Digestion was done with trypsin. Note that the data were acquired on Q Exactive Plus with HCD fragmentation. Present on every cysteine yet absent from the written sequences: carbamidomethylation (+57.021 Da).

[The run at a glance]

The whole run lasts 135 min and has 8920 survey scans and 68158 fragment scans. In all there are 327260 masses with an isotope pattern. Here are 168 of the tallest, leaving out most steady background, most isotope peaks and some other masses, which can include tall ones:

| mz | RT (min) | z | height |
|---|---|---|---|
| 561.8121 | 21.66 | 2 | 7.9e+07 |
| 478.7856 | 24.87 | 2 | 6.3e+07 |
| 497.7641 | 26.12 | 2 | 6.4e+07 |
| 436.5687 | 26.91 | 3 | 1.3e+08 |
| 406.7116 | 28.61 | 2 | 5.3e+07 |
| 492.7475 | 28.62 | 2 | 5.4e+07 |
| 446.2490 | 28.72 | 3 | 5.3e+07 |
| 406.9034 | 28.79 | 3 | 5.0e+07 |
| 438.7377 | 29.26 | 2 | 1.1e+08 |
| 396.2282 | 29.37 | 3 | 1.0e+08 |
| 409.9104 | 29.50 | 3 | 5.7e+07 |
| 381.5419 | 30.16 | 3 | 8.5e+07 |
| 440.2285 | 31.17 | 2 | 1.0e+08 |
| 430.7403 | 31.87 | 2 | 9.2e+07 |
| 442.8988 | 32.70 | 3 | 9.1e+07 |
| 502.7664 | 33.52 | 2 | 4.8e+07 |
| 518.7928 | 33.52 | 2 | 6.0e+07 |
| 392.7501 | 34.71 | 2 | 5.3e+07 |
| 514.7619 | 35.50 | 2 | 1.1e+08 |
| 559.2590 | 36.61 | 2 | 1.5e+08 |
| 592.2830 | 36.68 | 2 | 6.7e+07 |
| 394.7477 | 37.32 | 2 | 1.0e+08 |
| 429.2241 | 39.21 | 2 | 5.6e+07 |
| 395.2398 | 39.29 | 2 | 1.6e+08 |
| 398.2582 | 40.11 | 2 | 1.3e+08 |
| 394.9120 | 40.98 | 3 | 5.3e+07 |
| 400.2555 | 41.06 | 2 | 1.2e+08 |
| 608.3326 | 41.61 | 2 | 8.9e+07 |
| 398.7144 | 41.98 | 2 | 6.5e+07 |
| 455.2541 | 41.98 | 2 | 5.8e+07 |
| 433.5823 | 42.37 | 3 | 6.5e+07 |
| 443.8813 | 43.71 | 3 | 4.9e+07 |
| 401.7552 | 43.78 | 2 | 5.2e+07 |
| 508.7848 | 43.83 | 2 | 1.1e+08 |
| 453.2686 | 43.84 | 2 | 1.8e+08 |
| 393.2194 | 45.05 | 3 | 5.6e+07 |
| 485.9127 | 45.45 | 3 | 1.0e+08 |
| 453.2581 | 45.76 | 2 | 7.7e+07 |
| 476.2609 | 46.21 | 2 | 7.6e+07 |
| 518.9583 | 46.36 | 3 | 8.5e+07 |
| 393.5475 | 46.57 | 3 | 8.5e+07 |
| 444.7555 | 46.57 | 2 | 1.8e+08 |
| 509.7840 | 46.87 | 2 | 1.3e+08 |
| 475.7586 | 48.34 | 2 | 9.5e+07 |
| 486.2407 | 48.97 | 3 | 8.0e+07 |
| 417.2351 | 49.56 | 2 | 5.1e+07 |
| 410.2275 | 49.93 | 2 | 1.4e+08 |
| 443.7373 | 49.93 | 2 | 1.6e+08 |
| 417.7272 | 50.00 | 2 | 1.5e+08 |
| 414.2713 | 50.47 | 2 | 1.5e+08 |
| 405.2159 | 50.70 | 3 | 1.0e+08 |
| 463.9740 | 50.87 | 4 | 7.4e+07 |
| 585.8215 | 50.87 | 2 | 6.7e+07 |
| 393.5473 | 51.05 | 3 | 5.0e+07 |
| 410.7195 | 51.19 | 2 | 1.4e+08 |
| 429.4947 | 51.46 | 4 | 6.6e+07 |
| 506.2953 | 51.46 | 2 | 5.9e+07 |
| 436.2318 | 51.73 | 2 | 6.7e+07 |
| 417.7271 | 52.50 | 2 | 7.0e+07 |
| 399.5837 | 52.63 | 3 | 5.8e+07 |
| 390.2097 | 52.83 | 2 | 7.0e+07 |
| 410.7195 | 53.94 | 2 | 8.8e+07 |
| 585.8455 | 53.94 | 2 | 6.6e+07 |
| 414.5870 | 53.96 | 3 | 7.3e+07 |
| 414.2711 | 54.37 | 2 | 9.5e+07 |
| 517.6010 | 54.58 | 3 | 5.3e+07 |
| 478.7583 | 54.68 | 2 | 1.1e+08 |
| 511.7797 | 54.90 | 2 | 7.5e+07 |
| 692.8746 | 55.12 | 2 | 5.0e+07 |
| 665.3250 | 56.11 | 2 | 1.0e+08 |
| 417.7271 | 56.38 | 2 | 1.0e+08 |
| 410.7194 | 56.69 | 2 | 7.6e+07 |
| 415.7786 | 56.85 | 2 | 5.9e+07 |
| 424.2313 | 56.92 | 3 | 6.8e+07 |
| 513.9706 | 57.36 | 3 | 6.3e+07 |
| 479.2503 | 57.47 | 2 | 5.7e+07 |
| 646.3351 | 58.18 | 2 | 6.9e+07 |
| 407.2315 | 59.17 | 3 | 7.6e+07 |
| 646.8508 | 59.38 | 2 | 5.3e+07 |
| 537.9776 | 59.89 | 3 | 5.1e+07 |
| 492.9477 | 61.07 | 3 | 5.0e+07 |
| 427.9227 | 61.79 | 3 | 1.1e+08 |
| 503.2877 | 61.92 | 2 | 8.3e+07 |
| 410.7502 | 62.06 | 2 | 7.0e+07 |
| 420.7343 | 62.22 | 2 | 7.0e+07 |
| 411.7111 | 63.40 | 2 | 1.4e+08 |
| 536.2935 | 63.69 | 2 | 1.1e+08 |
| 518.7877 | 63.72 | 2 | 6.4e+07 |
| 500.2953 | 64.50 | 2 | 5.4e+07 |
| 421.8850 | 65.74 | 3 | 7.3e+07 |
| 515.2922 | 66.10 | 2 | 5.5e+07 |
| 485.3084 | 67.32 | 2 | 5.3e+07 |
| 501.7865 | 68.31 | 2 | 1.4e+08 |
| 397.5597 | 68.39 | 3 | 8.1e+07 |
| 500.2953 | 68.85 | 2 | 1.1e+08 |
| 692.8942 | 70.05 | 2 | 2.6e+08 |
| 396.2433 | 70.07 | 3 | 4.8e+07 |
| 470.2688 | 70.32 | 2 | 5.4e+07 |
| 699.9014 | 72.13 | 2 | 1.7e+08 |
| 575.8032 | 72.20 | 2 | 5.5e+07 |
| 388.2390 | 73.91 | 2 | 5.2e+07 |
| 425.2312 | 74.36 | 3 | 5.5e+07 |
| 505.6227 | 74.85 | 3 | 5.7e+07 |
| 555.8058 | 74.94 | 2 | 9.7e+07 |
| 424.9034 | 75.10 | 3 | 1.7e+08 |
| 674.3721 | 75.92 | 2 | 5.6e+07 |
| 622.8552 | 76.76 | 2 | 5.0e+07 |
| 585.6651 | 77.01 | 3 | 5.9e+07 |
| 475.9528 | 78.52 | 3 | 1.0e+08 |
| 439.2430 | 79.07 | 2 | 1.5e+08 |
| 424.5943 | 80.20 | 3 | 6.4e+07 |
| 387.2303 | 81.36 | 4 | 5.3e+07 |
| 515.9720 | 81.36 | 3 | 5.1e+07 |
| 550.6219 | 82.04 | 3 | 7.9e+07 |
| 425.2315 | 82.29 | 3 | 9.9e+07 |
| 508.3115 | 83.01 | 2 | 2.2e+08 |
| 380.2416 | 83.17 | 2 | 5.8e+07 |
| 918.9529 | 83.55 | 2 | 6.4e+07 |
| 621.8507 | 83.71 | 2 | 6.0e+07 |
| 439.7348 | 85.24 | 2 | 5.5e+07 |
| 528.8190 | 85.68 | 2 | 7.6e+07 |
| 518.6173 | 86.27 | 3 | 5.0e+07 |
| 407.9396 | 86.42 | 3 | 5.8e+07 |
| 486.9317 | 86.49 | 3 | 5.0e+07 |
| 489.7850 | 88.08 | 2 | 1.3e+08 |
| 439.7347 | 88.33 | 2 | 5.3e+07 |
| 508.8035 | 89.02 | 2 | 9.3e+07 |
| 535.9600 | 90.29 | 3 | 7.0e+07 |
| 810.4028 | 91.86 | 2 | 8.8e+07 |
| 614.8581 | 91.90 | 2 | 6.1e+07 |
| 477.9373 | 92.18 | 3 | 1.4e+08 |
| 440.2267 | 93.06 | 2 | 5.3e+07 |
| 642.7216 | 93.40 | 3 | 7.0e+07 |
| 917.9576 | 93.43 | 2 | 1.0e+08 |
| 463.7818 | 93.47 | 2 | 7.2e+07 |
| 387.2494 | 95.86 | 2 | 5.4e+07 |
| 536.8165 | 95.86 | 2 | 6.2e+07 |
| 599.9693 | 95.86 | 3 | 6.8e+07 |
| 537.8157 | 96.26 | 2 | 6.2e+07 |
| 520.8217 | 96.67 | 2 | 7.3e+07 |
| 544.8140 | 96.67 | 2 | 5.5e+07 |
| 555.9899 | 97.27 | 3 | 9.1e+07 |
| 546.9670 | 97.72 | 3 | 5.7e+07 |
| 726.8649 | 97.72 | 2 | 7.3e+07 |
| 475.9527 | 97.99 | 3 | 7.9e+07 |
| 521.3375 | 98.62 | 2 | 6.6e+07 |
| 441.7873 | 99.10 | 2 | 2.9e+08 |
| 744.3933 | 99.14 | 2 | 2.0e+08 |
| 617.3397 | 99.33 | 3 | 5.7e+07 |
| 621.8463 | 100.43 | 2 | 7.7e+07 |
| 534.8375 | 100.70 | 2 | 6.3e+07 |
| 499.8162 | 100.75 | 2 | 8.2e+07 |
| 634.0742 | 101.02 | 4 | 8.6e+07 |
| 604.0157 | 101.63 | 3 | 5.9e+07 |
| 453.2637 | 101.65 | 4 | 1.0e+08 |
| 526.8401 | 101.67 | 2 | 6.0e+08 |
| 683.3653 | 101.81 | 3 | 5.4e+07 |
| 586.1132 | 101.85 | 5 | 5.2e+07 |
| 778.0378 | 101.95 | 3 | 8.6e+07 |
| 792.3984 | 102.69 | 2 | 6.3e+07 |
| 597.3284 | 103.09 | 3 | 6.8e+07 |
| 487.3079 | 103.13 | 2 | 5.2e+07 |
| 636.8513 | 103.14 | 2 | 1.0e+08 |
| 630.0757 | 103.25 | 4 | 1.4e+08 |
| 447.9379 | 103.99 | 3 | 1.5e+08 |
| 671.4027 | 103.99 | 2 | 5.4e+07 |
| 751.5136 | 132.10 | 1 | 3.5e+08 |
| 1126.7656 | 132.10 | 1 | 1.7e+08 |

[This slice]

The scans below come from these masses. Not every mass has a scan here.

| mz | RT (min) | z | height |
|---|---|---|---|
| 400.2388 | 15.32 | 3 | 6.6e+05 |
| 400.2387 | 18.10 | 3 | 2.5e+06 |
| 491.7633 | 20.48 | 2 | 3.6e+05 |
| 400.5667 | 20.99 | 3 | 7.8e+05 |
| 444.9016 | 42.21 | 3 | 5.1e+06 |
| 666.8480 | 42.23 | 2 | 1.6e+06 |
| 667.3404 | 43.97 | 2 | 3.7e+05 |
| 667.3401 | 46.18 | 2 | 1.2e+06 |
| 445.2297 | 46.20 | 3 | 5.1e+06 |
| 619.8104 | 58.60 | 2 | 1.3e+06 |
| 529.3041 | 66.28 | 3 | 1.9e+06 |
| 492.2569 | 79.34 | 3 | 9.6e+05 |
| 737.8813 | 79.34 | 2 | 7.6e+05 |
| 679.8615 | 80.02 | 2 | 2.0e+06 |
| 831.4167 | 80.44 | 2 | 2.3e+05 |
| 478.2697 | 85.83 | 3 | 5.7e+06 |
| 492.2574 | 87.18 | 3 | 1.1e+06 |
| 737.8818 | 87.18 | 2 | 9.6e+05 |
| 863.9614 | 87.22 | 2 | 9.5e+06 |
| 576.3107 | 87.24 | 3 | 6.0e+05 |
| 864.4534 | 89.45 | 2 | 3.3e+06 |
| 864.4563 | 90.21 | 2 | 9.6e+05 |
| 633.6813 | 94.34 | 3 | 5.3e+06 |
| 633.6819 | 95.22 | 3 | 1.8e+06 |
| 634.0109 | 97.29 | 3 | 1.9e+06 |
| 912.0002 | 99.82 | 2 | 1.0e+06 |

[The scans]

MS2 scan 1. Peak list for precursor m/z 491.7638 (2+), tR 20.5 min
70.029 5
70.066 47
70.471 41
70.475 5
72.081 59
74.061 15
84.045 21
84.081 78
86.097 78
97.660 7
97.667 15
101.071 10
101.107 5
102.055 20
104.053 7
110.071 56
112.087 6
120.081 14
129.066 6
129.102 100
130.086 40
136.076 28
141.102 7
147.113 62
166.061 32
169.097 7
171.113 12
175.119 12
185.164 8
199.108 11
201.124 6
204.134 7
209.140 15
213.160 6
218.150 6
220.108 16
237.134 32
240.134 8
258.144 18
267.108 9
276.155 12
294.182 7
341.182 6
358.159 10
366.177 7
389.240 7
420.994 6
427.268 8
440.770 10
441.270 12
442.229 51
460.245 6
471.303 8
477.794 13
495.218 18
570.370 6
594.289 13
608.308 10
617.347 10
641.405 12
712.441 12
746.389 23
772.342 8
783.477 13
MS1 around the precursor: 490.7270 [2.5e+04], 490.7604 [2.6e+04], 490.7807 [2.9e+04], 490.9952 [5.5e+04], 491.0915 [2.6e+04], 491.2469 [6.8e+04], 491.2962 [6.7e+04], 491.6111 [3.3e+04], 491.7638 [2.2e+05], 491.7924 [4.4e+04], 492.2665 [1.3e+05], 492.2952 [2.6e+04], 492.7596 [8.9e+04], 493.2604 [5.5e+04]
Interpretation: VHEEVLEK
Chance of being right: 0.99
Other possibilities: none close
Marked peaks: y1 = 147.113, y2 = 276.155, y3 = 389.240, y5 = 617.347, y6 = 746.389, y7 2+ = 442.229, b2 = 237.134, b3 = 366.177, b4 = 495.218, b5 = 594.289, y1-H2O = 129.102, y1-NH3 = 130.086, y2-H2O = 258.144, a2 = 209.140, internal-VL-CO = 185.164, internal-VL = 213.160, internal-HE = 267.108, internal-EEV = 358.159, imm. V = 72.081, imm. E-H2O = 84.045, imm. K-NH3 = 84.081, imm. L/I = 86.097, imm. K = 101.107, imm. E = 102.055, imm. H = 110.071

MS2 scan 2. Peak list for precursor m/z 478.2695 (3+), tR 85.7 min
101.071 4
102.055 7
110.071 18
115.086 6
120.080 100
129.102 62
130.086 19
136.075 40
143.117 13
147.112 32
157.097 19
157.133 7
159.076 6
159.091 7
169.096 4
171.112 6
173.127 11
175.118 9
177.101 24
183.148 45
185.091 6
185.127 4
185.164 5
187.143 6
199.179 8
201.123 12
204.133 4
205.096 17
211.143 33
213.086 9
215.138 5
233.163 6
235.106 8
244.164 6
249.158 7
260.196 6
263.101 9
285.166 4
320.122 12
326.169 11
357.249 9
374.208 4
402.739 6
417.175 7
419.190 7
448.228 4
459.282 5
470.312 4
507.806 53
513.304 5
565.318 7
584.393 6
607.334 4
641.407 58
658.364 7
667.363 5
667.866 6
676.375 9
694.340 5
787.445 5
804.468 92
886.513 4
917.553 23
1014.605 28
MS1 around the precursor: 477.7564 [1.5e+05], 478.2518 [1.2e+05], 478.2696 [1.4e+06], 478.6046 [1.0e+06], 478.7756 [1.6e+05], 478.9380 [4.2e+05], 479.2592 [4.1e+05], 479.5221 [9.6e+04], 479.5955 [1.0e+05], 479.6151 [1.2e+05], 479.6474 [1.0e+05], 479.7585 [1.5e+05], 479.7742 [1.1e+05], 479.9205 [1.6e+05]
Interpretation: VGFDPLYGARPLK
Chance of being right: 0.99
Other possibilities: none close
Marked peaks: y1 = 147.112, y2 = 260.196, y3 = 357.249, y6 = 641.407, y7 = 804.468, y7 2+ = 402.739, y8 = 917.553, y8 2+ = 459.282, y9 = 1014.605, y9 2+ = 507.806, y10 2+ = 565.318, y12 2+ = 667.363, b2 = 157.097, b4 = 419.190, y1-NH3 = 130.086, y7-NH3 = 787.445, y12-H2O 2+ = 658.364, a2 = 129.102, internal-GF-CO = 177.101, internal-PL-CO = 183.148, internal-DP-CO = 185.091, internal-GF = 205.096, internal-PL = 211.143, internal-DP = 213.086, internal-FD-CO = 235.106, internal-FD = 263.101, internal-GAR = 285.166, internal-GFD = 320.122, internal-DPL = 326.169, internal-PLY = 374.208, internal-GFDP = 417.175, internal-YGAR = 448.228, imm. F = 120.080, imm. Y = 136.075, y12 2+ isotope = 667.866

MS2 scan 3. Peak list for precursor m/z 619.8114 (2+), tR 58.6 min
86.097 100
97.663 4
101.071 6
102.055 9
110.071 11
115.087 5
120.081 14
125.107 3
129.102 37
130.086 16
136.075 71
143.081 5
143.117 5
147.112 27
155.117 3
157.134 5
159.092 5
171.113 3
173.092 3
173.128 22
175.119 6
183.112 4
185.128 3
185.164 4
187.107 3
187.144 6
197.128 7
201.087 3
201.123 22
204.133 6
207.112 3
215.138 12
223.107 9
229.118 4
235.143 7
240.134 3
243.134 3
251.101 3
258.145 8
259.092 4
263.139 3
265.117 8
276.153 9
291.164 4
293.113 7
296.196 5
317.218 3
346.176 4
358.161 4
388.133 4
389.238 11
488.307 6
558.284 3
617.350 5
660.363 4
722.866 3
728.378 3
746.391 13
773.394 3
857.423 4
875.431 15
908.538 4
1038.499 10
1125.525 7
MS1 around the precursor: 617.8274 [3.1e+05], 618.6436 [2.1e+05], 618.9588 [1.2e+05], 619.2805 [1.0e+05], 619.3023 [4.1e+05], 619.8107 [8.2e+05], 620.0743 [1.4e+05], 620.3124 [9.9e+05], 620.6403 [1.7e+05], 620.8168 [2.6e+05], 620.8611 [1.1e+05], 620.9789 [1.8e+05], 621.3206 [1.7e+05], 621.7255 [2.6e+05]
Interpretation: LSYEEEVIEK
Chance of being right: 0.99
Other possibilities: none close
Marked peaks: y1 = 147.112, y2 = 276.153, y3 = 389.238, y4 = 488.307, y5 = 617.350, y6 = 746.391, y7 = 875.431, y8 = 1038.499, y9 = 1125.525, b2 = 201.123, y1-H2O = 129.102, y1-NH3 = 130.086, y2-H2O = 258.145, y6-H2O = 728.378, y7-H2O = 857.423, b2-H2O = 183.112, b3-H2O = 346.176, a2 = 173.128, internal-IE-CO = 215.138, internal-SY-CO = 223.107, internal-EV = 229.118, internal-IE = 243.134, internal-SY = 251.101, internal-EE = 259.092, internal-YE-CO = 265.117, internal-YE = 293.113, internal-EEV = 358.161, internal-EEE = 388.133, imm. L/I = 86.097, imm. E = 102.055, imm. Y = 136.075

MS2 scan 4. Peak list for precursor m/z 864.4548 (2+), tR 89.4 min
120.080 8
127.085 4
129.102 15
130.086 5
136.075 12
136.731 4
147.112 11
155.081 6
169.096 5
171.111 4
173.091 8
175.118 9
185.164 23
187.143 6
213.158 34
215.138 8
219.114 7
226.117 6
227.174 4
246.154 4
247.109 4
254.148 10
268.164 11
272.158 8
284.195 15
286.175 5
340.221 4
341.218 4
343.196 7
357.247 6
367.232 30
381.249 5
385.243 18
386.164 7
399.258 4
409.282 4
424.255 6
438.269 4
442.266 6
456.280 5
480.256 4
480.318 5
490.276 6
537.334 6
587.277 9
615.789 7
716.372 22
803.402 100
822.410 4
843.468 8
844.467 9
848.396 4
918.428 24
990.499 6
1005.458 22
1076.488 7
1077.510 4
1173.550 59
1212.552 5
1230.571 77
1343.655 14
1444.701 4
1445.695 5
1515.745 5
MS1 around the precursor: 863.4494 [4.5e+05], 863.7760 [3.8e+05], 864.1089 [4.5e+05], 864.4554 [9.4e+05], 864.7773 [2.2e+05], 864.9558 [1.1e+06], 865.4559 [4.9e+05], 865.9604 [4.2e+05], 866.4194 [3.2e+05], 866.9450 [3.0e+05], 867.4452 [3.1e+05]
Interpretation: IVATLGPASN(+0.98)SPEMLAR
Chance of being right: 0.99
Other possibilities: none close
Marked peaks: y1 = 175.118, y2 = 246.154, y4 = 490.276, y6 = 716.372, y7 = 803.402, y8 = 918.428, y9 = 1005.458, y10 = 1076.488, y11 = 1173.550, y11 2+ = 587.277, y12 = 1230.571, y12 2+ = 615.789, y13 = 1343.655, y14 = 1444.701, y15 = 1515.745, b2 = 213.158, b3 = 284.195, b4 = 385.243, y12-H2O = 1212.552, b4-H2O = 367.232, b5-H2O = 480.318, b6-H2O = 537.334, a2 = 185.164, a4 = 357.247, internal-GP-CO = 127.085, internal-GP = 155.081, internal-PA = 169.096, internal-VA = 171.111, internal-AT = 173.091, internal-TL-CO = 187.143, internal-TL = 215.138, internal-GPA = 226.117, internal-VAT-H2O = 254.148, internal-LGP = 268.164, internal-VAT = 272.158, internal-ATL = 286.175, internal-ATLG = 343.196, y14 isotope = 1445.695

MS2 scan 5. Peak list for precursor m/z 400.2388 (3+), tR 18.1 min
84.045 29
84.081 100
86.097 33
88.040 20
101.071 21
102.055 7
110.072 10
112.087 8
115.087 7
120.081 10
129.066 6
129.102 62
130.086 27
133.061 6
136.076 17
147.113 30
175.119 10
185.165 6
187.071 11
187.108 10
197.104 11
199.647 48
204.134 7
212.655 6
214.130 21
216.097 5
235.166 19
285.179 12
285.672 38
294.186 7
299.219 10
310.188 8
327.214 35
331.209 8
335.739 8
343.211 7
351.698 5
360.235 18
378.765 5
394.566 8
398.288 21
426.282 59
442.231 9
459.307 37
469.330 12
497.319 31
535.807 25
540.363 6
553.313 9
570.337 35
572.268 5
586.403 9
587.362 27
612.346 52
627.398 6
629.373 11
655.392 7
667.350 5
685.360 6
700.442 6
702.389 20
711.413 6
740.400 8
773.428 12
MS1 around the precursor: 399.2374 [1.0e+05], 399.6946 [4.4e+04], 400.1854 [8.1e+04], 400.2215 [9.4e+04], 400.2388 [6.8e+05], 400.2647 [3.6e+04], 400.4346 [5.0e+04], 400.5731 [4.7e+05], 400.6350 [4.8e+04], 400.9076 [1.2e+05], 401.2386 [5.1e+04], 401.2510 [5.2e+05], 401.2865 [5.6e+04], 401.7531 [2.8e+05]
Interpretation: GRLVADQVRGK
Chance of being right: 0.99
Other possibilities: none close
Marked peaks: y1 = 147.113, y2 = 204.134, y3 = 360.235, y4 = 459.307, y5 = 587.362, y5 2+ = 294.186, y6 = 702.389, y6 2+ = 351.698, y7 = 773.428, b2 = 214.130, b3 = 327.214, b4 = 426.282, b5 = 497.319, b6 = 612.346, b7 = 740.400, y1-H2O = 129.102, y1-NH3 = 130.086, y2-NH3 = 187.108, y3-NH3 = 343.211, y5-NH3 = 570.337, y5-NH3 2+ = 285.672, y6-NH3 = 685.360, b2-NH3 = 197.104, b3-NH3 = 310.188, a3 = 299.219, a4 = 398.288, parent-NH3 3+ = 394.566, internal-AD = 187.071, imm. Q-NH3 = 84.045, imm. K-NH3 = 84.081, imm. L/I = 86.097, imm. D = 88.040, imm. Q = 101.071, imm. R-NH3 = 112.087

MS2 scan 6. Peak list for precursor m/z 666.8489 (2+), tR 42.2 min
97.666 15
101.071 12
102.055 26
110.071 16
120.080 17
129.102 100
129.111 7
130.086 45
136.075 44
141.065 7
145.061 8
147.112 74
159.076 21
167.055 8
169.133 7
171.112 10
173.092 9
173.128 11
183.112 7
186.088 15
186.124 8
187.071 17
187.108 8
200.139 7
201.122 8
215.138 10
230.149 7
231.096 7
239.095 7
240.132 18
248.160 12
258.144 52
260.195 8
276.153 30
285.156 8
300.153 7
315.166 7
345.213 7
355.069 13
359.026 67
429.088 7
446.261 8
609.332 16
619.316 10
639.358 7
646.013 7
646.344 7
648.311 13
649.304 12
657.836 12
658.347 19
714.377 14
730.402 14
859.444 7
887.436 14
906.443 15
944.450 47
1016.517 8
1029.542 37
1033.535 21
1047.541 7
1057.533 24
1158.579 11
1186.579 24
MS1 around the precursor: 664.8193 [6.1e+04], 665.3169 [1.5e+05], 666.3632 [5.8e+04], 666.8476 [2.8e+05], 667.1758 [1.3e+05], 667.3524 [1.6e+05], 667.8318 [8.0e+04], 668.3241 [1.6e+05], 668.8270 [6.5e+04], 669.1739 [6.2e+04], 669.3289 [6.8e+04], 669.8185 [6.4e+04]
Interpretation: DAIYRGPNGIEK
Chance of being right: 0.99
Other possibilities: none close
Marked peaks: y1 = 147.112, y2 = 276.153, y4 = 446.261, y7 = 714.377, y9 = 1033.535, y11 2+ = 609.332, b2 = 187.071, b3 = 300.153, b5 = 619.316, b8 = 887.436, b9 = 944.450, b10 = 1057.533, b11 = 1186.579, y1-H2O = 129.102, y1-NH3 = 130.086, y2-H2O = 258.144, y9-NH3 = 1016.517, a2 = 159.076, a10 = 1029.542, a11 = 1158.579, parent-H2O 2+ = 657.836, internal-GI = 171.112, internal-NGI = 285.156, imm. E = 102.055, imm. Y = 136.075

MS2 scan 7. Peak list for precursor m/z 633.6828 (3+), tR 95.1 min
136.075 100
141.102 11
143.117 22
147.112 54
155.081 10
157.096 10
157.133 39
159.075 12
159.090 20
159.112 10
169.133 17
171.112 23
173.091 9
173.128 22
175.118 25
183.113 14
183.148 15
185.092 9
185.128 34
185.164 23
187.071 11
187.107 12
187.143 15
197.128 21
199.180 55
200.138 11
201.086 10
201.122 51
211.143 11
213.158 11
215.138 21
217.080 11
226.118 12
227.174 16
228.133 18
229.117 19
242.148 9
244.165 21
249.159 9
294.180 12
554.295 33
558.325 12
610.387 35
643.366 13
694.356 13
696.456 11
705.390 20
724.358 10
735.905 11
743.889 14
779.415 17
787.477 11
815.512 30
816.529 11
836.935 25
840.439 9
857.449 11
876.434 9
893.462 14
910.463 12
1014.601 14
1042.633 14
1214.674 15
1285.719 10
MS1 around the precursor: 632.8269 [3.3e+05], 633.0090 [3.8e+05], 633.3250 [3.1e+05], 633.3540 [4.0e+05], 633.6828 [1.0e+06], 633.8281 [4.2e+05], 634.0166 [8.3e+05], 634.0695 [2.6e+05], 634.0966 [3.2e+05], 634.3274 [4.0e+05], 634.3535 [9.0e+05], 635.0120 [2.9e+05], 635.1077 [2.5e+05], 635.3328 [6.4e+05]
Interpretation: LLDSGQAGDNIGALLRGTK
Chance of being right: 0.99
Other possibilities: none close
Marked peaks: y1 = 147.112, y8 = 815.512, y10 = 1042.633, y12 = 1214.674, y13 = 1285.719, y13 2+ = 643.366, y15 2+ = 735.905, y16 2+ = 779.415, y17 2+ = 836.935, y18 2+ = 893.462, b2 = 227.174, b8-H2O = 724.358, a2 = 199.180, internal-IGA = 242.148

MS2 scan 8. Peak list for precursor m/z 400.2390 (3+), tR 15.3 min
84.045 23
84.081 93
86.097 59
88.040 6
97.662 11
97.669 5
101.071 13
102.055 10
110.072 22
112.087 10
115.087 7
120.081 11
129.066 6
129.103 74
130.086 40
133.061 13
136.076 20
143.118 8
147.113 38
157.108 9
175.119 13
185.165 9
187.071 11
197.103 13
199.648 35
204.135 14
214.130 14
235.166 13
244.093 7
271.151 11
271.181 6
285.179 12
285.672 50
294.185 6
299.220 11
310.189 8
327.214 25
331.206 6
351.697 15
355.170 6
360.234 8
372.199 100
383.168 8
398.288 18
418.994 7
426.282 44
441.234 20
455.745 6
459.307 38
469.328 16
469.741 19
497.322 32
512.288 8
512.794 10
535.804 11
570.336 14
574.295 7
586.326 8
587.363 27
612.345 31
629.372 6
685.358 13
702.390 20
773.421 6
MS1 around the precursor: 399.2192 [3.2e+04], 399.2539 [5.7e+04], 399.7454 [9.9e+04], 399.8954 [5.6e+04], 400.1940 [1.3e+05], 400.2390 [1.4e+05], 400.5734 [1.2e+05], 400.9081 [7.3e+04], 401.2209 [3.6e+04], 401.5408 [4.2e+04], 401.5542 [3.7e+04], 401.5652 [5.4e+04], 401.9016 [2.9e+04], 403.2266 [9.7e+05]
The same precursor as scan 5, but 3 min earlier. Shared peaks include that scan's y2, y3, y4, y5, y5 2+, y6, y6 2+ and y7.
Interpretation: GRLVADQVRGK
Chance of being right: 0.99
Other possibilities: none close
Marked peaks: y1 = 147.113, y2 = 204.135, y3 = 360.234, y4 = 459.307, y5 = 587.363, y5 2+ = 294.185, y6 = 702.390, y6 2+ = 351.697, y7 = 773.421, b2 = 214.130, b3 = 327.214, b4 = 426.282, b5 = 497.322, b6 = 612.345, y1-H2O = 129.103, y1-NH3 = 130.086, y5-NH3 = 570.336, y5-NH3 2+ = 285.672, y6-NH3 = 685.358, b2-NH3 = 197.103, b3-NH3 = 310.189, a3 = 299.220, a4 = 398.288, a5 = 469.328, internal-AD = 187.071, internal-DQ = 244.093, imm. Q-NH3 = 84.045, imm. K-NH3 = 84.081, imm. L/I = 86.097, imm. D = 88.040, imm. Q = 101.071, imm. R-NH3 = 112.087

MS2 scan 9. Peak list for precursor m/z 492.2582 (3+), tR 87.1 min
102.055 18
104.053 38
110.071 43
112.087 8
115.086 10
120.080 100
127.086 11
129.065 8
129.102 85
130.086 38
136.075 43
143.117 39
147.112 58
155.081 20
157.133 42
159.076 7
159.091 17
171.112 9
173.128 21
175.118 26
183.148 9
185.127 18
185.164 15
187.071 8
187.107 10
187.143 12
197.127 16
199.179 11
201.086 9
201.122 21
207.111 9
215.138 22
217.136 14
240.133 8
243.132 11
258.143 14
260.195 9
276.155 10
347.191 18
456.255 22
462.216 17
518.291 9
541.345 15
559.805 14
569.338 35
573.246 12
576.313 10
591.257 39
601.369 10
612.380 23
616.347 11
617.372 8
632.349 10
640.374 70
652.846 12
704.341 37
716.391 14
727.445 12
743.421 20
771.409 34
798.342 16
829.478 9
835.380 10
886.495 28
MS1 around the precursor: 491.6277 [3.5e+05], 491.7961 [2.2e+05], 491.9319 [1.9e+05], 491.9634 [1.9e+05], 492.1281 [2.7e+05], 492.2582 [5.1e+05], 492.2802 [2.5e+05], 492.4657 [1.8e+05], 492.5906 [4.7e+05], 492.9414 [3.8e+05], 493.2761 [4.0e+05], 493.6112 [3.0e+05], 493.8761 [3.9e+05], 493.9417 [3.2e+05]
Interpretation: DRIALAMIEDAEK
Chance of being right: 0.99
Other possibilities: none close
Marked peaks: y1 = 147.112, y2 = 276.155, y3 = 347.191, y4 = 462.216, y5 = 591.257, y6 = 704.341, y7 = 835.380, b4 = 456.255, b5 = 569.338, b6 = 640.374, b7 = 771.409, y1-H2O = 129.102, y1-NH3 = 130.086, y2-H2O = 258.143, y5-H2O = 573.246, a5 = 541.345, a6 = 612.380, a7 = 743.421, imm. E = 102.055, imm. M = 104.053, imm. R-NH3 = 112.087

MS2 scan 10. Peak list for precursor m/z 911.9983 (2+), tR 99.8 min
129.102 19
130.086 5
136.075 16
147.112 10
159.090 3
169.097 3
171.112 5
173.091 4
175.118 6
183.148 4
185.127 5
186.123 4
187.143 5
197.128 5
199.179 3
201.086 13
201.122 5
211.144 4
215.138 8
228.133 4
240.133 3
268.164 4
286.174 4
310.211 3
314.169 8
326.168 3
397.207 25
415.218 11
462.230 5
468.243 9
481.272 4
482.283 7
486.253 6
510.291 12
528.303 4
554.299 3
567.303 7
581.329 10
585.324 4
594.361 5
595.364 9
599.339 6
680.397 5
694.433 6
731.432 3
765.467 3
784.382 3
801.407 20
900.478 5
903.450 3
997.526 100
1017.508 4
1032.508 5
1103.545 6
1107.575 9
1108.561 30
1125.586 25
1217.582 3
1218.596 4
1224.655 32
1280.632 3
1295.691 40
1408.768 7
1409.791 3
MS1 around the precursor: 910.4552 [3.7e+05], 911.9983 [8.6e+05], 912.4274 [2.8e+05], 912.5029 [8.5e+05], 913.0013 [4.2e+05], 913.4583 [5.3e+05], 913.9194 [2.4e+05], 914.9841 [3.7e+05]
Interpretation: AELTIAVQPVPIEEASR
Chance of being right: 0.99
Other possibilities: none close
Marked peaks: y1 = 175.118, y4 = 462.230, y7 = 801.407, y8 = 900.478, y9 = 997.526, y10 = 1125.586, y11 = 1224.655, y12 = 1295.691, y13 = 1408.768, b2 = 201.086, b3 = 314.169, b4 = 415.218, b5 = 528.303, b6 = 599.339, y7-NH3 = 784.382, y10-H2O = 1107.575, y10-NH3 = 1108.561, b4-H2O = 397.207, b5-H2O = 510.291, b6-H2O = 581.329, b7-H2O = 680.397, a2 = 173.091, a3 = 286.174, internal-AV = 171.112, internal-PI-CO = 183.148, internal-IA = 185.127, internal-LT-CO = 187.143, internal-PV = 197.128, internal-PI = 211.144, internal-LT = 215.138, internal-VQ = 228.133, internal-VPI = 310.211

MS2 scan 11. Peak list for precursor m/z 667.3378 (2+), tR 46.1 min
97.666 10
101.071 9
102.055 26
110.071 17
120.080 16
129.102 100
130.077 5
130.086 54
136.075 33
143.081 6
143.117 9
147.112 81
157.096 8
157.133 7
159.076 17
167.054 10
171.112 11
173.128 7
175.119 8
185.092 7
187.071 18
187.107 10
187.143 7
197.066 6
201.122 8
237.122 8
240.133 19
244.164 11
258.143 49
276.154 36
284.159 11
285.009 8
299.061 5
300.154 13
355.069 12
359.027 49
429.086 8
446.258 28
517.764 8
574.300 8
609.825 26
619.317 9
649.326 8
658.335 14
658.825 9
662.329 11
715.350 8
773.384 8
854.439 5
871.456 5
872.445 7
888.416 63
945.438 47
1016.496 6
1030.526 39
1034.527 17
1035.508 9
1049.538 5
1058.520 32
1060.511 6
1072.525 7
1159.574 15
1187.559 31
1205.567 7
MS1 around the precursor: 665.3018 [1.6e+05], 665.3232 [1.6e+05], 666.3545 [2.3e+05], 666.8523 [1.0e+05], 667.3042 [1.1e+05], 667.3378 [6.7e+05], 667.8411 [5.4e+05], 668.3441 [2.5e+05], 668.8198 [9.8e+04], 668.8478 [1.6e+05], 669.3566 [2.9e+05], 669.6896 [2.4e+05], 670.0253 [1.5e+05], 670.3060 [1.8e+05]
Compared with scan 6, the neutral mass is about 0.98 Da heavier. Shared peaks include that scan's b2, b3, b5, y1, y2 and y4. Shifted by that mass: that scan's b8 to 888.416, b9 to 945.438, b10 to 1058.520, b11 to 1187.559, y7 to 715.350.
Interpretation: DAIYRGPN(+0.98)GIEK
Chance of being right: 0.99
Other possibilities: none close
Marked peaks: y1 = 147.112, y2 = 276.154, y4 = 446.258, y6 = 658.335, y7 = 715.350, y8 = 871.456, y9 = 1034.527, y9 2+ = 517.764, y10 2+ = 574.300, y11 2+ = 609.825, b2 = 187.071, b3 = 300.154, b5 = 619.317, b7 = 773.384, b8 = 888.416, b9 = 945.438, b10 = 1058.520, b11 = 1187.559, y1-H2O = 129.102, y1-NH3 = 130.086, y2-H2O = 258.143, y8-NH3 = 854.439, y9-H2O = 1016.496, a2 = 159.076, a10 = 1030.526, a11 = 1159.574, parent-NH3 2+ = 658.825, internal-GI-CO = 143.117, internal-GI = 171.112, imm. E = 102.055, imm. Y = 136.075

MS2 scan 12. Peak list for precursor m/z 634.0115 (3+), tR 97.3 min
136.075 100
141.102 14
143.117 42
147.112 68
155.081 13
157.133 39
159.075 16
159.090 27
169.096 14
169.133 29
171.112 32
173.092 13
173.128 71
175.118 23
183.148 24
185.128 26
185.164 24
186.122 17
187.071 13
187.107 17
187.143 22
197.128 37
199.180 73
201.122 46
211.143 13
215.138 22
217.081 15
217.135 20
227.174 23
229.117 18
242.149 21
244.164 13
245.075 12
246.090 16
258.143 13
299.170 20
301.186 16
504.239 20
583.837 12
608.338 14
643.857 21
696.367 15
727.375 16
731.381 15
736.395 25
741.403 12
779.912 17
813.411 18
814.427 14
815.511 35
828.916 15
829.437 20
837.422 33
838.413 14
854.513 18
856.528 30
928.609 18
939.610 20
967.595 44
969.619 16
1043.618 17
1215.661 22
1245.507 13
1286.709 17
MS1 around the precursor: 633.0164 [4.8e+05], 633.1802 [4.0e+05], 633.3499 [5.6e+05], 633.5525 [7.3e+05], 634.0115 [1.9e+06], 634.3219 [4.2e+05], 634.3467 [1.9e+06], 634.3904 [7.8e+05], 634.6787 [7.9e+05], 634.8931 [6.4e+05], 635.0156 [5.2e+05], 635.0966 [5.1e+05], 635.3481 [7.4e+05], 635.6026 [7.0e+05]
Against scan 7, this peptide measures about 0.99 Da heavier. Shared peaks include that scan's b2, y1 and y8. Moved by the same mass, divided by the ion's charge: that scan's y10 to 1043.618, y12 to 1215.661, y13 to 1286.709, y13 2+ to 643.857, y15 2+ to 736.395.
Interpretation: LLDSGQAGDN(+0.98)IGALLRGTK
Chance of being right: 0.95
Other possibilities: none close
Marked peaks: y1 = 147.112, y8 = 815.511, y10 = 1043.618, y12 = 1215.661, y12 2+ = 608.338, y13 = 1286.709, y13 2+ = 643.857, y15 2+ = 736.395, y16 2+ = 779.912, y17 2+ = 837.422, b2 = 227.174, y17-NH3 2+ = 828.916, a2 = 199.180, internal-IGA = 242.149

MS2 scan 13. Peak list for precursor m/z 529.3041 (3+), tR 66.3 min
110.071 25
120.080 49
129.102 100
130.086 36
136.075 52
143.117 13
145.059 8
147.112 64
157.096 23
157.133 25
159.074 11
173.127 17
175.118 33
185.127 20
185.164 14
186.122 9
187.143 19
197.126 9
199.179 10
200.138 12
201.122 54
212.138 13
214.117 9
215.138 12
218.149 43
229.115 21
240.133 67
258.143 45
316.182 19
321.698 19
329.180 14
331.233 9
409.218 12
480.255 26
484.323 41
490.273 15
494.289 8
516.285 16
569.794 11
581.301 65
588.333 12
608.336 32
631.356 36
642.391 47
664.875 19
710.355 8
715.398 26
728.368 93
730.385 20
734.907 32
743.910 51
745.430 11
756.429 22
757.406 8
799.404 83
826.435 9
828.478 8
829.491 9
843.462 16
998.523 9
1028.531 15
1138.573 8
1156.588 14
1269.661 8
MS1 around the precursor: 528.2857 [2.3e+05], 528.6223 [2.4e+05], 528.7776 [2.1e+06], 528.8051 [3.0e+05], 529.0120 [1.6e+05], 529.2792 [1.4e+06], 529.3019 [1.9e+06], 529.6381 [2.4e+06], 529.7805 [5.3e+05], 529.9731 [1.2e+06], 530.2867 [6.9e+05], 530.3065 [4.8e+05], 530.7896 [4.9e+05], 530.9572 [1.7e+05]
Interpretation: VGTLTREQLEQIAK
Chance of being right: 0.99
Other possibilities: none close
Marked peaks: y1 = 147.112, y2 = 218.149, y3 = 331.233, y5 = 588.333, y10 2+ = 608.336, y11 2+ = 664.875, y12 2+ = 715.398, y13 2+ = 743.910, b2 = 157.096, b3 = 258.143, y1-NH3 = 130.086, y2-H2O = 200.138, y2-NH3 = 201.122, y13-H2O 2+ = 734.907, b3-H2O = 240.133, a2 = 129.102

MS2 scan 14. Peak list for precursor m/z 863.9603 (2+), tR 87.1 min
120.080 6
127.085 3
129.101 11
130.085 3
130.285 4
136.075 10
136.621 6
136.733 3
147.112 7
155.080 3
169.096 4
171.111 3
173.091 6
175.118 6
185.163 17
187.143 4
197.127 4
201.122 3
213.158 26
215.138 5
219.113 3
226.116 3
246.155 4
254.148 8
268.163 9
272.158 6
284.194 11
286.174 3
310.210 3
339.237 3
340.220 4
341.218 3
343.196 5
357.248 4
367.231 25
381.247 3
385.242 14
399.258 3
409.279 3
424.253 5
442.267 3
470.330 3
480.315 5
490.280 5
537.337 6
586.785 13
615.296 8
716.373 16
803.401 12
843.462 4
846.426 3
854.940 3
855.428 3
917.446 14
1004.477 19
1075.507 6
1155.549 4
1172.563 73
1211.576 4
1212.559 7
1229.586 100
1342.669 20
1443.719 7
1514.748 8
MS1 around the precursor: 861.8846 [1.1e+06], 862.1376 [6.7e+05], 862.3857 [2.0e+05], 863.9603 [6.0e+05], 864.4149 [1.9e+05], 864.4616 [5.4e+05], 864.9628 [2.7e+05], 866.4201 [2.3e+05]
Against scan 4, the neutral mass is about 0.99 Da lighter. Shared peaks include scan 4's b2, b3, b4, y1, y2, y4, y6 and y7. Moved by the same mass, divided by the ion's charge: that scan's y8 to 917.446, y9 to 1004.477, y10 to 1075.507, y11 to 1172.563, y11 2+ to 586.785.
Interpretation: IVATLGPASNSPEMLAR
Chance of being right: 0.99
Other possibilities: none close
Marked peaks: y1 = 175.118, y2 = 246.155, y4 = 490.280, y6 = 716.373, y7 = 803.401, y8 = 917.446, y9 = 1004.477, y10 = 1075.507, y11 = 1172.563, y11 2+ = 586.785, y12 = 1229.586, y12 2+ = 615.296, y13 = 1342.669, y14 = 1443.719, y15 = 1514.748, b2 = 213.158, b3 = 284.194, b4 = 385.242, y11-NH3 = 1155.549, y12-H2O = 1211.576, y12-NH3 = 1212.559, b4-H2O = 367.231, b5-H2O = 480.315, b6-H2O = 537.337, a2 = 185.163, a4 = 357.248, internal-GP-CO = 127.085, internal-GP = 155.080, internal-PA = 169.096, internal-VA = 171.111, internal-AT = 173.091, internal-TL-CO = 187.143, internal-TL-H2O = 197.127, internal-TL = 215.138, internal-GPA = 226.116, internal-VAT-H2O = 254.148, internal-LGP = 268.163, internal-VAT = 272.158, internal-ATL = 286.174, internal-ATLG = 343.196

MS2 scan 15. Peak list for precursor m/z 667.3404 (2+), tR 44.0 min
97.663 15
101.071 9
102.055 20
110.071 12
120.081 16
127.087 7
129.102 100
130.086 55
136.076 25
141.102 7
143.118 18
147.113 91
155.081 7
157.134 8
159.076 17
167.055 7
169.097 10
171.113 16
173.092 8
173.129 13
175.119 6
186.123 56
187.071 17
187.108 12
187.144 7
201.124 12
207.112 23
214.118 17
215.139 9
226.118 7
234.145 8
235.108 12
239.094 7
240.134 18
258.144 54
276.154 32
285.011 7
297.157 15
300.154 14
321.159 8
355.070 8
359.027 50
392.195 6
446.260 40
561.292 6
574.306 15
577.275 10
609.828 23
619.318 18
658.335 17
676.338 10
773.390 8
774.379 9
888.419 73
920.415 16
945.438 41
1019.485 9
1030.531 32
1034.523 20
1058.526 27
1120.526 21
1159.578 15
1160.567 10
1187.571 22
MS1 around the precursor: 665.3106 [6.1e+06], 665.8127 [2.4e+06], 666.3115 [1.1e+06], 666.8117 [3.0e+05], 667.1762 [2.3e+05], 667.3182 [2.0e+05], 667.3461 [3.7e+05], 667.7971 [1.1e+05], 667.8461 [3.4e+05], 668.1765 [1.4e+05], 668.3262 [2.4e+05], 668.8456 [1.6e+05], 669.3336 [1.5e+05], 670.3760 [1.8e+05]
The same precursor as scan 11, but 2 min earlier. Recurring here: that scan's b11, y1, y2, y4, y6, y9, y10 2+ and y11 2+.
Interpretation: DAIYRGPN(+0.98)GIEK
Chance of being right: 0.99
Other possibilities: none close
Marked peaks: y1 = 147.113, y2 = 276.154, y4 = 446.260, y5 = 561.292, y6 = 658.335, y9 = 1034.523, y10 2+ = 574.306, y11 2+ = 609.828, b2 = 187.071, b3 = 300.154, b5 = 619.318, b6 = 676.338, b7 = 773.390, b8 = 888.419, b9 = 945.438, b10 = 1058.526, b11 = 1187.571, y1-H2O = 129.102, y1-NH3 = 130.086, y2-H2O = 258.144, y6-NH3 2+ = 321.159, a2 = 159.076, a10 = 1030.531, a11 = 1159.578, internal-GP-CO = 127.087, internal-GI-CO = 143.118, internal-GP = 155.081, internal-GI = 171.113, imm. E = 102.055, imm. Y = 136.076

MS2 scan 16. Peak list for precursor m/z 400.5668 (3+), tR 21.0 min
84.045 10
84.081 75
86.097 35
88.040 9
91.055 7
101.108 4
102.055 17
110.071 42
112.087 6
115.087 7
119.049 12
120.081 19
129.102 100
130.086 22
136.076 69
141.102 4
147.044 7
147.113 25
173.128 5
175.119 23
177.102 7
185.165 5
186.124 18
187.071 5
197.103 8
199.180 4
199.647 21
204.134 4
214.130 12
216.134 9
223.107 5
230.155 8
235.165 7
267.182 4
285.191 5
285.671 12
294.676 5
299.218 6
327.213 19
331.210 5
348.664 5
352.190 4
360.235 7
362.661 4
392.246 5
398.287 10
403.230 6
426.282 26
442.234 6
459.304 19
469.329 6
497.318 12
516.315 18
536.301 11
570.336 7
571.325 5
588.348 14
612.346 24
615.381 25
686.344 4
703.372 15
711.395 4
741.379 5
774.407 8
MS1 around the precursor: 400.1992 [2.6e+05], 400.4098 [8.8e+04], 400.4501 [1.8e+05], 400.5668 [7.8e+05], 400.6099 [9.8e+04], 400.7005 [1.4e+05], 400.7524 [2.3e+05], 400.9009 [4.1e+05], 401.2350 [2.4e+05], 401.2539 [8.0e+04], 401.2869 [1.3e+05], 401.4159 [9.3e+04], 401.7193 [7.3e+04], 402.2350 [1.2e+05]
Relative to scan 8, the neutral mass is about 0.98 Da heavier. Shared peaks include scan 8's b3, b4, b5, b6, y1, y2, y3 and y4. Moved by the same mass, divided by the ion's charge: scan 8's y5 to 588.348, y5 2+ to 294.676, y6 to 703.372, y6 2+ to 352.190, y7 to 774.407.
Interpretation: GRLVADQ(+0.98)VRGK
Chance of being right: 0.99
Other possibilities: none close
Marked peaks: y1 = 147.113, y2 = 204.134, y3 = 360.235, y4 = 459.304, y4 2+ = 230.155, y5 = 588.348, y5 2+ = 294.676, y6 = 703.372, y6 2+ = 352.190, y7 = 774.407, b2 = 214.130, b3 = 327.213, b4 = 426.282, b5 = 497.318, b6 = 612.346, y1-H2O = 129.102, y1-NH3 = 130.086, y2-H2O = 186.124, y5-NH3 = 571.325, y6-NH3 = 686.344, b2-NH3 = 197.103, a3 = 299.218, a4 = 398.287, imm. K-NH3 = 84.081, imm. L/I = 86.097, imm. D = 88.040, imm. K = 101.108, imm. R-NH3 = 112.087

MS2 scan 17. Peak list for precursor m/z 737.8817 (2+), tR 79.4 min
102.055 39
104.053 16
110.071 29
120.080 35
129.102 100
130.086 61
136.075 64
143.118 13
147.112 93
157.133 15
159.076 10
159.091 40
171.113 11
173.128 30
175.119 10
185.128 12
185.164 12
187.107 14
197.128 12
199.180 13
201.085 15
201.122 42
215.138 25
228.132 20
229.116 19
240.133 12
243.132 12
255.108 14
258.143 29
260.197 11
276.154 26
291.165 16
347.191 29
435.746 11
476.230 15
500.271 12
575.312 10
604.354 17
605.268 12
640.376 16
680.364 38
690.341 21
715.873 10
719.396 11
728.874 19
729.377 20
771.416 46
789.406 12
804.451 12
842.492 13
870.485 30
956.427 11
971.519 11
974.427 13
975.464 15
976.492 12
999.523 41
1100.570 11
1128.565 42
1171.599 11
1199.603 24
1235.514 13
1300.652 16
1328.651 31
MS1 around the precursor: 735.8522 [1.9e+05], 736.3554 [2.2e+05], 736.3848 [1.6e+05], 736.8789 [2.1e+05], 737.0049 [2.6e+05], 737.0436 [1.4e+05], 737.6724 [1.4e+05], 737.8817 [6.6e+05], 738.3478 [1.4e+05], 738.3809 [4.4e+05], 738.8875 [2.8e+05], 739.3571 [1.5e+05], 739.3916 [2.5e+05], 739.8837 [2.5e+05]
Same neutral mass as scan 9, at another charge, but 8 min earlier. The peaks in common include scan 9's b6, b7, y1, y2 and y3.
Interpretation: DRIALAMIEDAEK
Chance of being right: 0.80
Other possibilities: DRIALAMIDEAEK [0.15]
The peaks leave doubt about the order of one residue pair.
Marked peaks under the best match: y1 = 147.112, y2 = 276.154, y3 = 347.191, y12 2+ = 680.364, b6 = 640.376, b7 = 771.416, b10 = 1128.565, b11 = 1199.603, b12 = 1328.651, y1-H2O = 129.102, y1-NH3 = 130.086, y2-H2O = 258.143, b2-NH3 = 255.108, a10 = 1100.570, a12 = 1300.652, parent-H2O 2+ = 728.874, imm. E = 102.055, imm. M = 104.053, parent-H2O 2+ isotope = 729.377

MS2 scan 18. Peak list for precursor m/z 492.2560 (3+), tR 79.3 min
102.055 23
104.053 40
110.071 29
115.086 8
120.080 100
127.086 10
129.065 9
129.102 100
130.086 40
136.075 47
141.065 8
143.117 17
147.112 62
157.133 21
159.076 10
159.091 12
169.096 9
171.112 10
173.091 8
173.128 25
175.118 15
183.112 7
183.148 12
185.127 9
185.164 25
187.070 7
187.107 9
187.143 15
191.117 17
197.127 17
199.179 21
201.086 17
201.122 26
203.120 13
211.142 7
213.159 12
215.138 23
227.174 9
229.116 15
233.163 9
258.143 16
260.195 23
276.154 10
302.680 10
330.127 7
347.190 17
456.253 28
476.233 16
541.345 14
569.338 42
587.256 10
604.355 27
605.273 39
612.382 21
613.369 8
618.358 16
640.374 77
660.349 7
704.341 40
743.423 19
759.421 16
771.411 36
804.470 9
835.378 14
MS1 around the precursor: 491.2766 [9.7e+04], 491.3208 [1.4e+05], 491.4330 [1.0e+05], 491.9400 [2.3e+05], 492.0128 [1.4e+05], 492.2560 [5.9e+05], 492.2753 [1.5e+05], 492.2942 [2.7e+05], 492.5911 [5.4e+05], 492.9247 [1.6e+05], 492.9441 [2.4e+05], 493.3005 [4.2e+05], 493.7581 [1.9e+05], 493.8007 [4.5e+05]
The same precursor as scan 9, but 8 min earlier. Shared peaks include that scan's b5, b6, b7, y1, y2, y3, y6 and y7.
Interpretation: DRIALAMIEDAEK
Chance of being right: 0.98
Other possibilities: none close
Marked peaks: y1 = 147.112, y2 = 276.154, y3 = 347.190, y6 = 704.341, y7 = 835.378, b4 = 456.253, b5 = 569.338, b6 = 640.374, b7 = 771.411, y1-H2O = 129.102, y1-NH3 = 130.086, y2-H2O = 258.143, a5 = 541.345, a6 = 612.382, a7 = 743.423, imm. E = 102.055, imm. M = 104.053

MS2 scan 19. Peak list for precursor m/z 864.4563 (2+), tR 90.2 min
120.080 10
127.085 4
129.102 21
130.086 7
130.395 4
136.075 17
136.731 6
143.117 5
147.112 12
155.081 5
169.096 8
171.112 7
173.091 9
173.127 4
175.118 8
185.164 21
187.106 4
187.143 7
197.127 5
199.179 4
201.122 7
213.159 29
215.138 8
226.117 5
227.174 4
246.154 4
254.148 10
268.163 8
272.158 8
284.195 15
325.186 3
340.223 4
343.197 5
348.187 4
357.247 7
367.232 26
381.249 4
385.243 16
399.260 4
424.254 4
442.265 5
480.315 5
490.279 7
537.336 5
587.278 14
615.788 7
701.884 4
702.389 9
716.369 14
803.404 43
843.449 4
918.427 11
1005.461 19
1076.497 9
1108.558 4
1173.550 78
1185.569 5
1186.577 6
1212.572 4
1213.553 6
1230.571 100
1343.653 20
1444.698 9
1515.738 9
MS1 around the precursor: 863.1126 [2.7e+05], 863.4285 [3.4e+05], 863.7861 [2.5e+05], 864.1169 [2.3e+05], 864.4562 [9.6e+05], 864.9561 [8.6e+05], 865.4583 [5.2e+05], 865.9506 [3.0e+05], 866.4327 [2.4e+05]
The same precursor as scan 4. Shared peaks include that scan's y10, y11, y11 2+, y12, y12 2+, y13, y14 and y15.
Interpretation: IVATLGPASN(+0.98)SPEMLAR
Chance of being right: 0.99
Other possibilities: none close
Marked peaks: y1 = 175.118, y2 = 246.154, y4 = 490.279, y6 = 716.369, y7 = 803.404, y8 = 918.427, y9 = 1005.461, y10 = 1076.497, y11 = 1173.550, y11 2+ = 587.278, y12 = 1230.571, y12 2+ = 615.788, y13 = 1343.653, y14 = 1444.698, y15 = 1515.738, b2 = 213.159, b3 = 284.195, b4 = 385.243, y12-H2O = 1212.572, y12-NH3 = 1213.553, b4-H2O = 367.232, b5-H2O = 480.315, b6-H2O = 537.336, a2 = 185.164, a4 = 357.247, internal-GP-CO = 127.085, internal-VA-CO = 143.117, internal-GP = 155.081, internal-PA = 169.096, internal-VA = 171.112, internal-AT = 173.091, internal-TL-CO = 187.143, internal-TL-H2O = 197.127, internal-TL = 215.138, internal-GPA = 226.117, internal-VAT-H2O = 254.148, internal-LGP = 268.163, internal-VAT = 272.158, internal-ATLG = 343.197

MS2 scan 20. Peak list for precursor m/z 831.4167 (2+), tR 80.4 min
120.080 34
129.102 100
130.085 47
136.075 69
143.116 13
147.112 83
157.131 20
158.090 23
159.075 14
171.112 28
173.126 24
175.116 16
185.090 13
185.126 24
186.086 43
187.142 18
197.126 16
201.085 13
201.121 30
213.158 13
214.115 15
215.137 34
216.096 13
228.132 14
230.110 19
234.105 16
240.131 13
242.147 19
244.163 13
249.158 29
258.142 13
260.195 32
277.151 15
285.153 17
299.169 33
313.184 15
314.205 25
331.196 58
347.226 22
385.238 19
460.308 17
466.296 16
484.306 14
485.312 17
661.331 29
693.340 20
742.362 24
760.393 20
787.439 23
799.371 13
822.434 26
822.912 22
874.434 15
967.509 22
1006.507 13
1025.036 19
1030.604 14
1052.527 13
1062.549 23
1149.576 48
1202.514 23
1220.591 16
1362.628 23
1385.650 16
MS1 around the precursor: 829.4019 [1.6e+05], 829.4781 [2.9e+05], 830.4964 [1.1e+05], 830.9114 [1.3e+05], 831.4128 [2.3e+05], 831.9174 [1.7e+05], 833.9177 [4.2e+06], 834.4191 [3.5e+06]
Interpretation: NALGGTCLNVGCIPSK at M+1
Chance of being right: 0.85
Other possibilities: YLADHDTTGLDISIK [0.05]
The fragments do not clearly separate these candidates.
Marked peaks under the best match: y1 = 147.112, y3 = 331.196, y6 = 661.331, y7 = 760.393, y8 = 874.434, y13 = 1362.628, b2 = 186.086, b3 = 299.169, y1-H2O = 129.102, y1-NH3 = 130.085, y3-H2O = 313.184, a2 = 158.090, internal-GGT = 216.096, internal-LGG = 228.132, internal-ALG = 242.147

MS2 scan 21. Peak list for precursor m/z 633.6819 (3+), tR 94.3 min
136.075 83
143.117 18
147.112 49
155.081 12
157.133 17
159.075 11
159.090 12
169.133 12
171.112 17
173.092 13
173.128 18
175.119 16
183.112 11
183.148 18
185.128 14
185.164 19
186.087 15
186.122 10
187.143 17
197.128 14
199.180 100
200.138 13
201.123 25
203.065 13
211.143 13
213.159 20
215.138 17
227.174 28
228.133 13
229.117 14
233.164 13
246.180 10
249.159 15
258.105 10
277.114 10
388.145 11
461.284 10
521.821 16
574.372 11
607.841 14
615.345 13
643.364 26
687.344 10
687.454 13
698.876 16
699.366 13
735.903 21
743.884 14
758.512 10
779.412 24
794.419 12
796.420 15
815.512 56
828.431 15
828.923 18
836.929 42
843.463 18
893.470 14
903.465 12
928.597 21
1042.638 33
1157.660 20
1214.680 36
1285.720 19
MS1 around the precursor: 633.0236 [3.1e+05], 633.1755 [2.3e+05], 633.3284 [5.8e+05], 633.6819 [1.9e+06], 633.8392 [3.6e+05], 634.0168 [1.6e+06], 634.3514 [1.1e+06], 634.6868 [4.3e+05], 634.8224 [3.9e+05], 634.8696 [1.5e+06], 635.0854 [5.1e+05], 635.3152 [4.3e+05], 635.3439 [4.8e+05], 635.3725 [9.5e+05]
Same precursor as scan 7. The peaks in common include that scan's y10, y12, y13, y13 2+, y15 2+, y16 2+, y17 2+ and y18 2+.
Interpretation: LLDSGQAGDNIGALLRGTK
Chance of being right: 0.99
Other possibilities: none close
Marked peaks: y1 = 147.112, y4 = 461.284, y5 = 574.372, y6 = 687.454, y8 = 815.512, y9 = 928.597, y10 = 1042.638, y10 2+ = 521.821, y11 = 1157.660, y12 = 1214.680, y12 2+ = 607.841, y13 = 1285.720, y13 2+ = 643.364, y15 2+ = 735.903, y16 2+ = 779.412, y17 2+ = 836.929, y18 2+ = 893.470, b2 = 227.174, y14-NH3 2+ = 698.876, y17-NH3 2+ = 828.431, a2 = 199.180, internal-IG-CO = 143.117, internal-AL-CO = 157.133, internal-GT = 159.075, internal-IG = 171.112, internal-AL = 185.128, internal-GQ = 186.087, internal-NI-CO = 200.138, internal-LD-CO = 201.123, internal-DS = 203.065, internal-NI = 228.133, internal-LD = 229.117, internal-DSGQ = 388.145

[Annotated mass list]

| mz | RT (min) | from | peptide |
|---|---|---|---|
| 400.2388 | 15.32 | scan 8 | GRLVADQVRGK |
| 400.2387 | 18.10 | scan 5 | GRLVADQVRGK |
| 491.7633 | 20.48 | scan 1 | VHEEVLEK |
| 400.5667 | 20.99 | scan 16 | GRLVADQ(+0.98)VRGK |
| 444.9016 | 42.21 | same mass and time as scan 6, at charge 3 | DAIYRGPNGIEK |
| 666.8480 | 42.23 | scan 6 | DAIYRGPNGIEK |
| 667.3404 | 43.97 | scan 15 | DAIYRGPN(+0.98)GIEK |
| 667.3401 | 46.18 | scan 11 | DAIYRGPN(+0.98)GIEK |
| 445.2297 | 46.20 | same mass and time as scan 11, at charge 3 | DAIYRGPN(+0.98)GIEK |
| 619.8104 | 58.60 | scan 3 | LSYEEEVIEK |
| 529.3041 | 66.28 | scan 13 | VGTLTREQLEQIAK |
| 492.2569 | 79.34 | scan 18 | DRIALAMIEDAEK |
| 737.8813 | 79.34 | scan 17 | DRIALAMIEDAEK (uncertain) |
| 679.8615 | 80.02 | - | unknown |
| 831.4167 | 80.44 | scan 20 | NALGGTCLNVGCIPSK at M+1 |
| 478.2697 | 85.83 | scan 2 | VGFDPLYGARPLK |
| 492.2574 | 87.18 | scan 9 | DRIALAMIEDAEK |
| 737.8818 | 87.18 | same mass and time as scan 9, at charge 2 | DRIALAMIEDAEK |
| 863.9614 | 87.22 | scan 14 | IVATLGPASNSPEMLAR |
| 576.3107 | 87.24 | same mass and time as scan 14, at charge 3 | IVATLGPASNSPEMLAR |
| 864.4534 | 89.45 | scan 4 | IVATLGPASN(+0.98)SPEMLAR |
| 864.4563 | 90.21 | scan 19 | IVATLGPASN(+0.98)SPEMLAR |
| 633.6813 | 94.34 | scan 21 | LLDSGQAGDNIGALLRGTK |
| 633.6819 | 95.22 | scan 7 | LLDSGQAGDNIGALLRGTK |
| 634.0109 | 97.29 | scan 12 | LLDSGQAGDN(+0.98)IGALLRGTK |
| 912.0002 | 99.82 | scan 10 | AELTIAVQPVPIEEASR |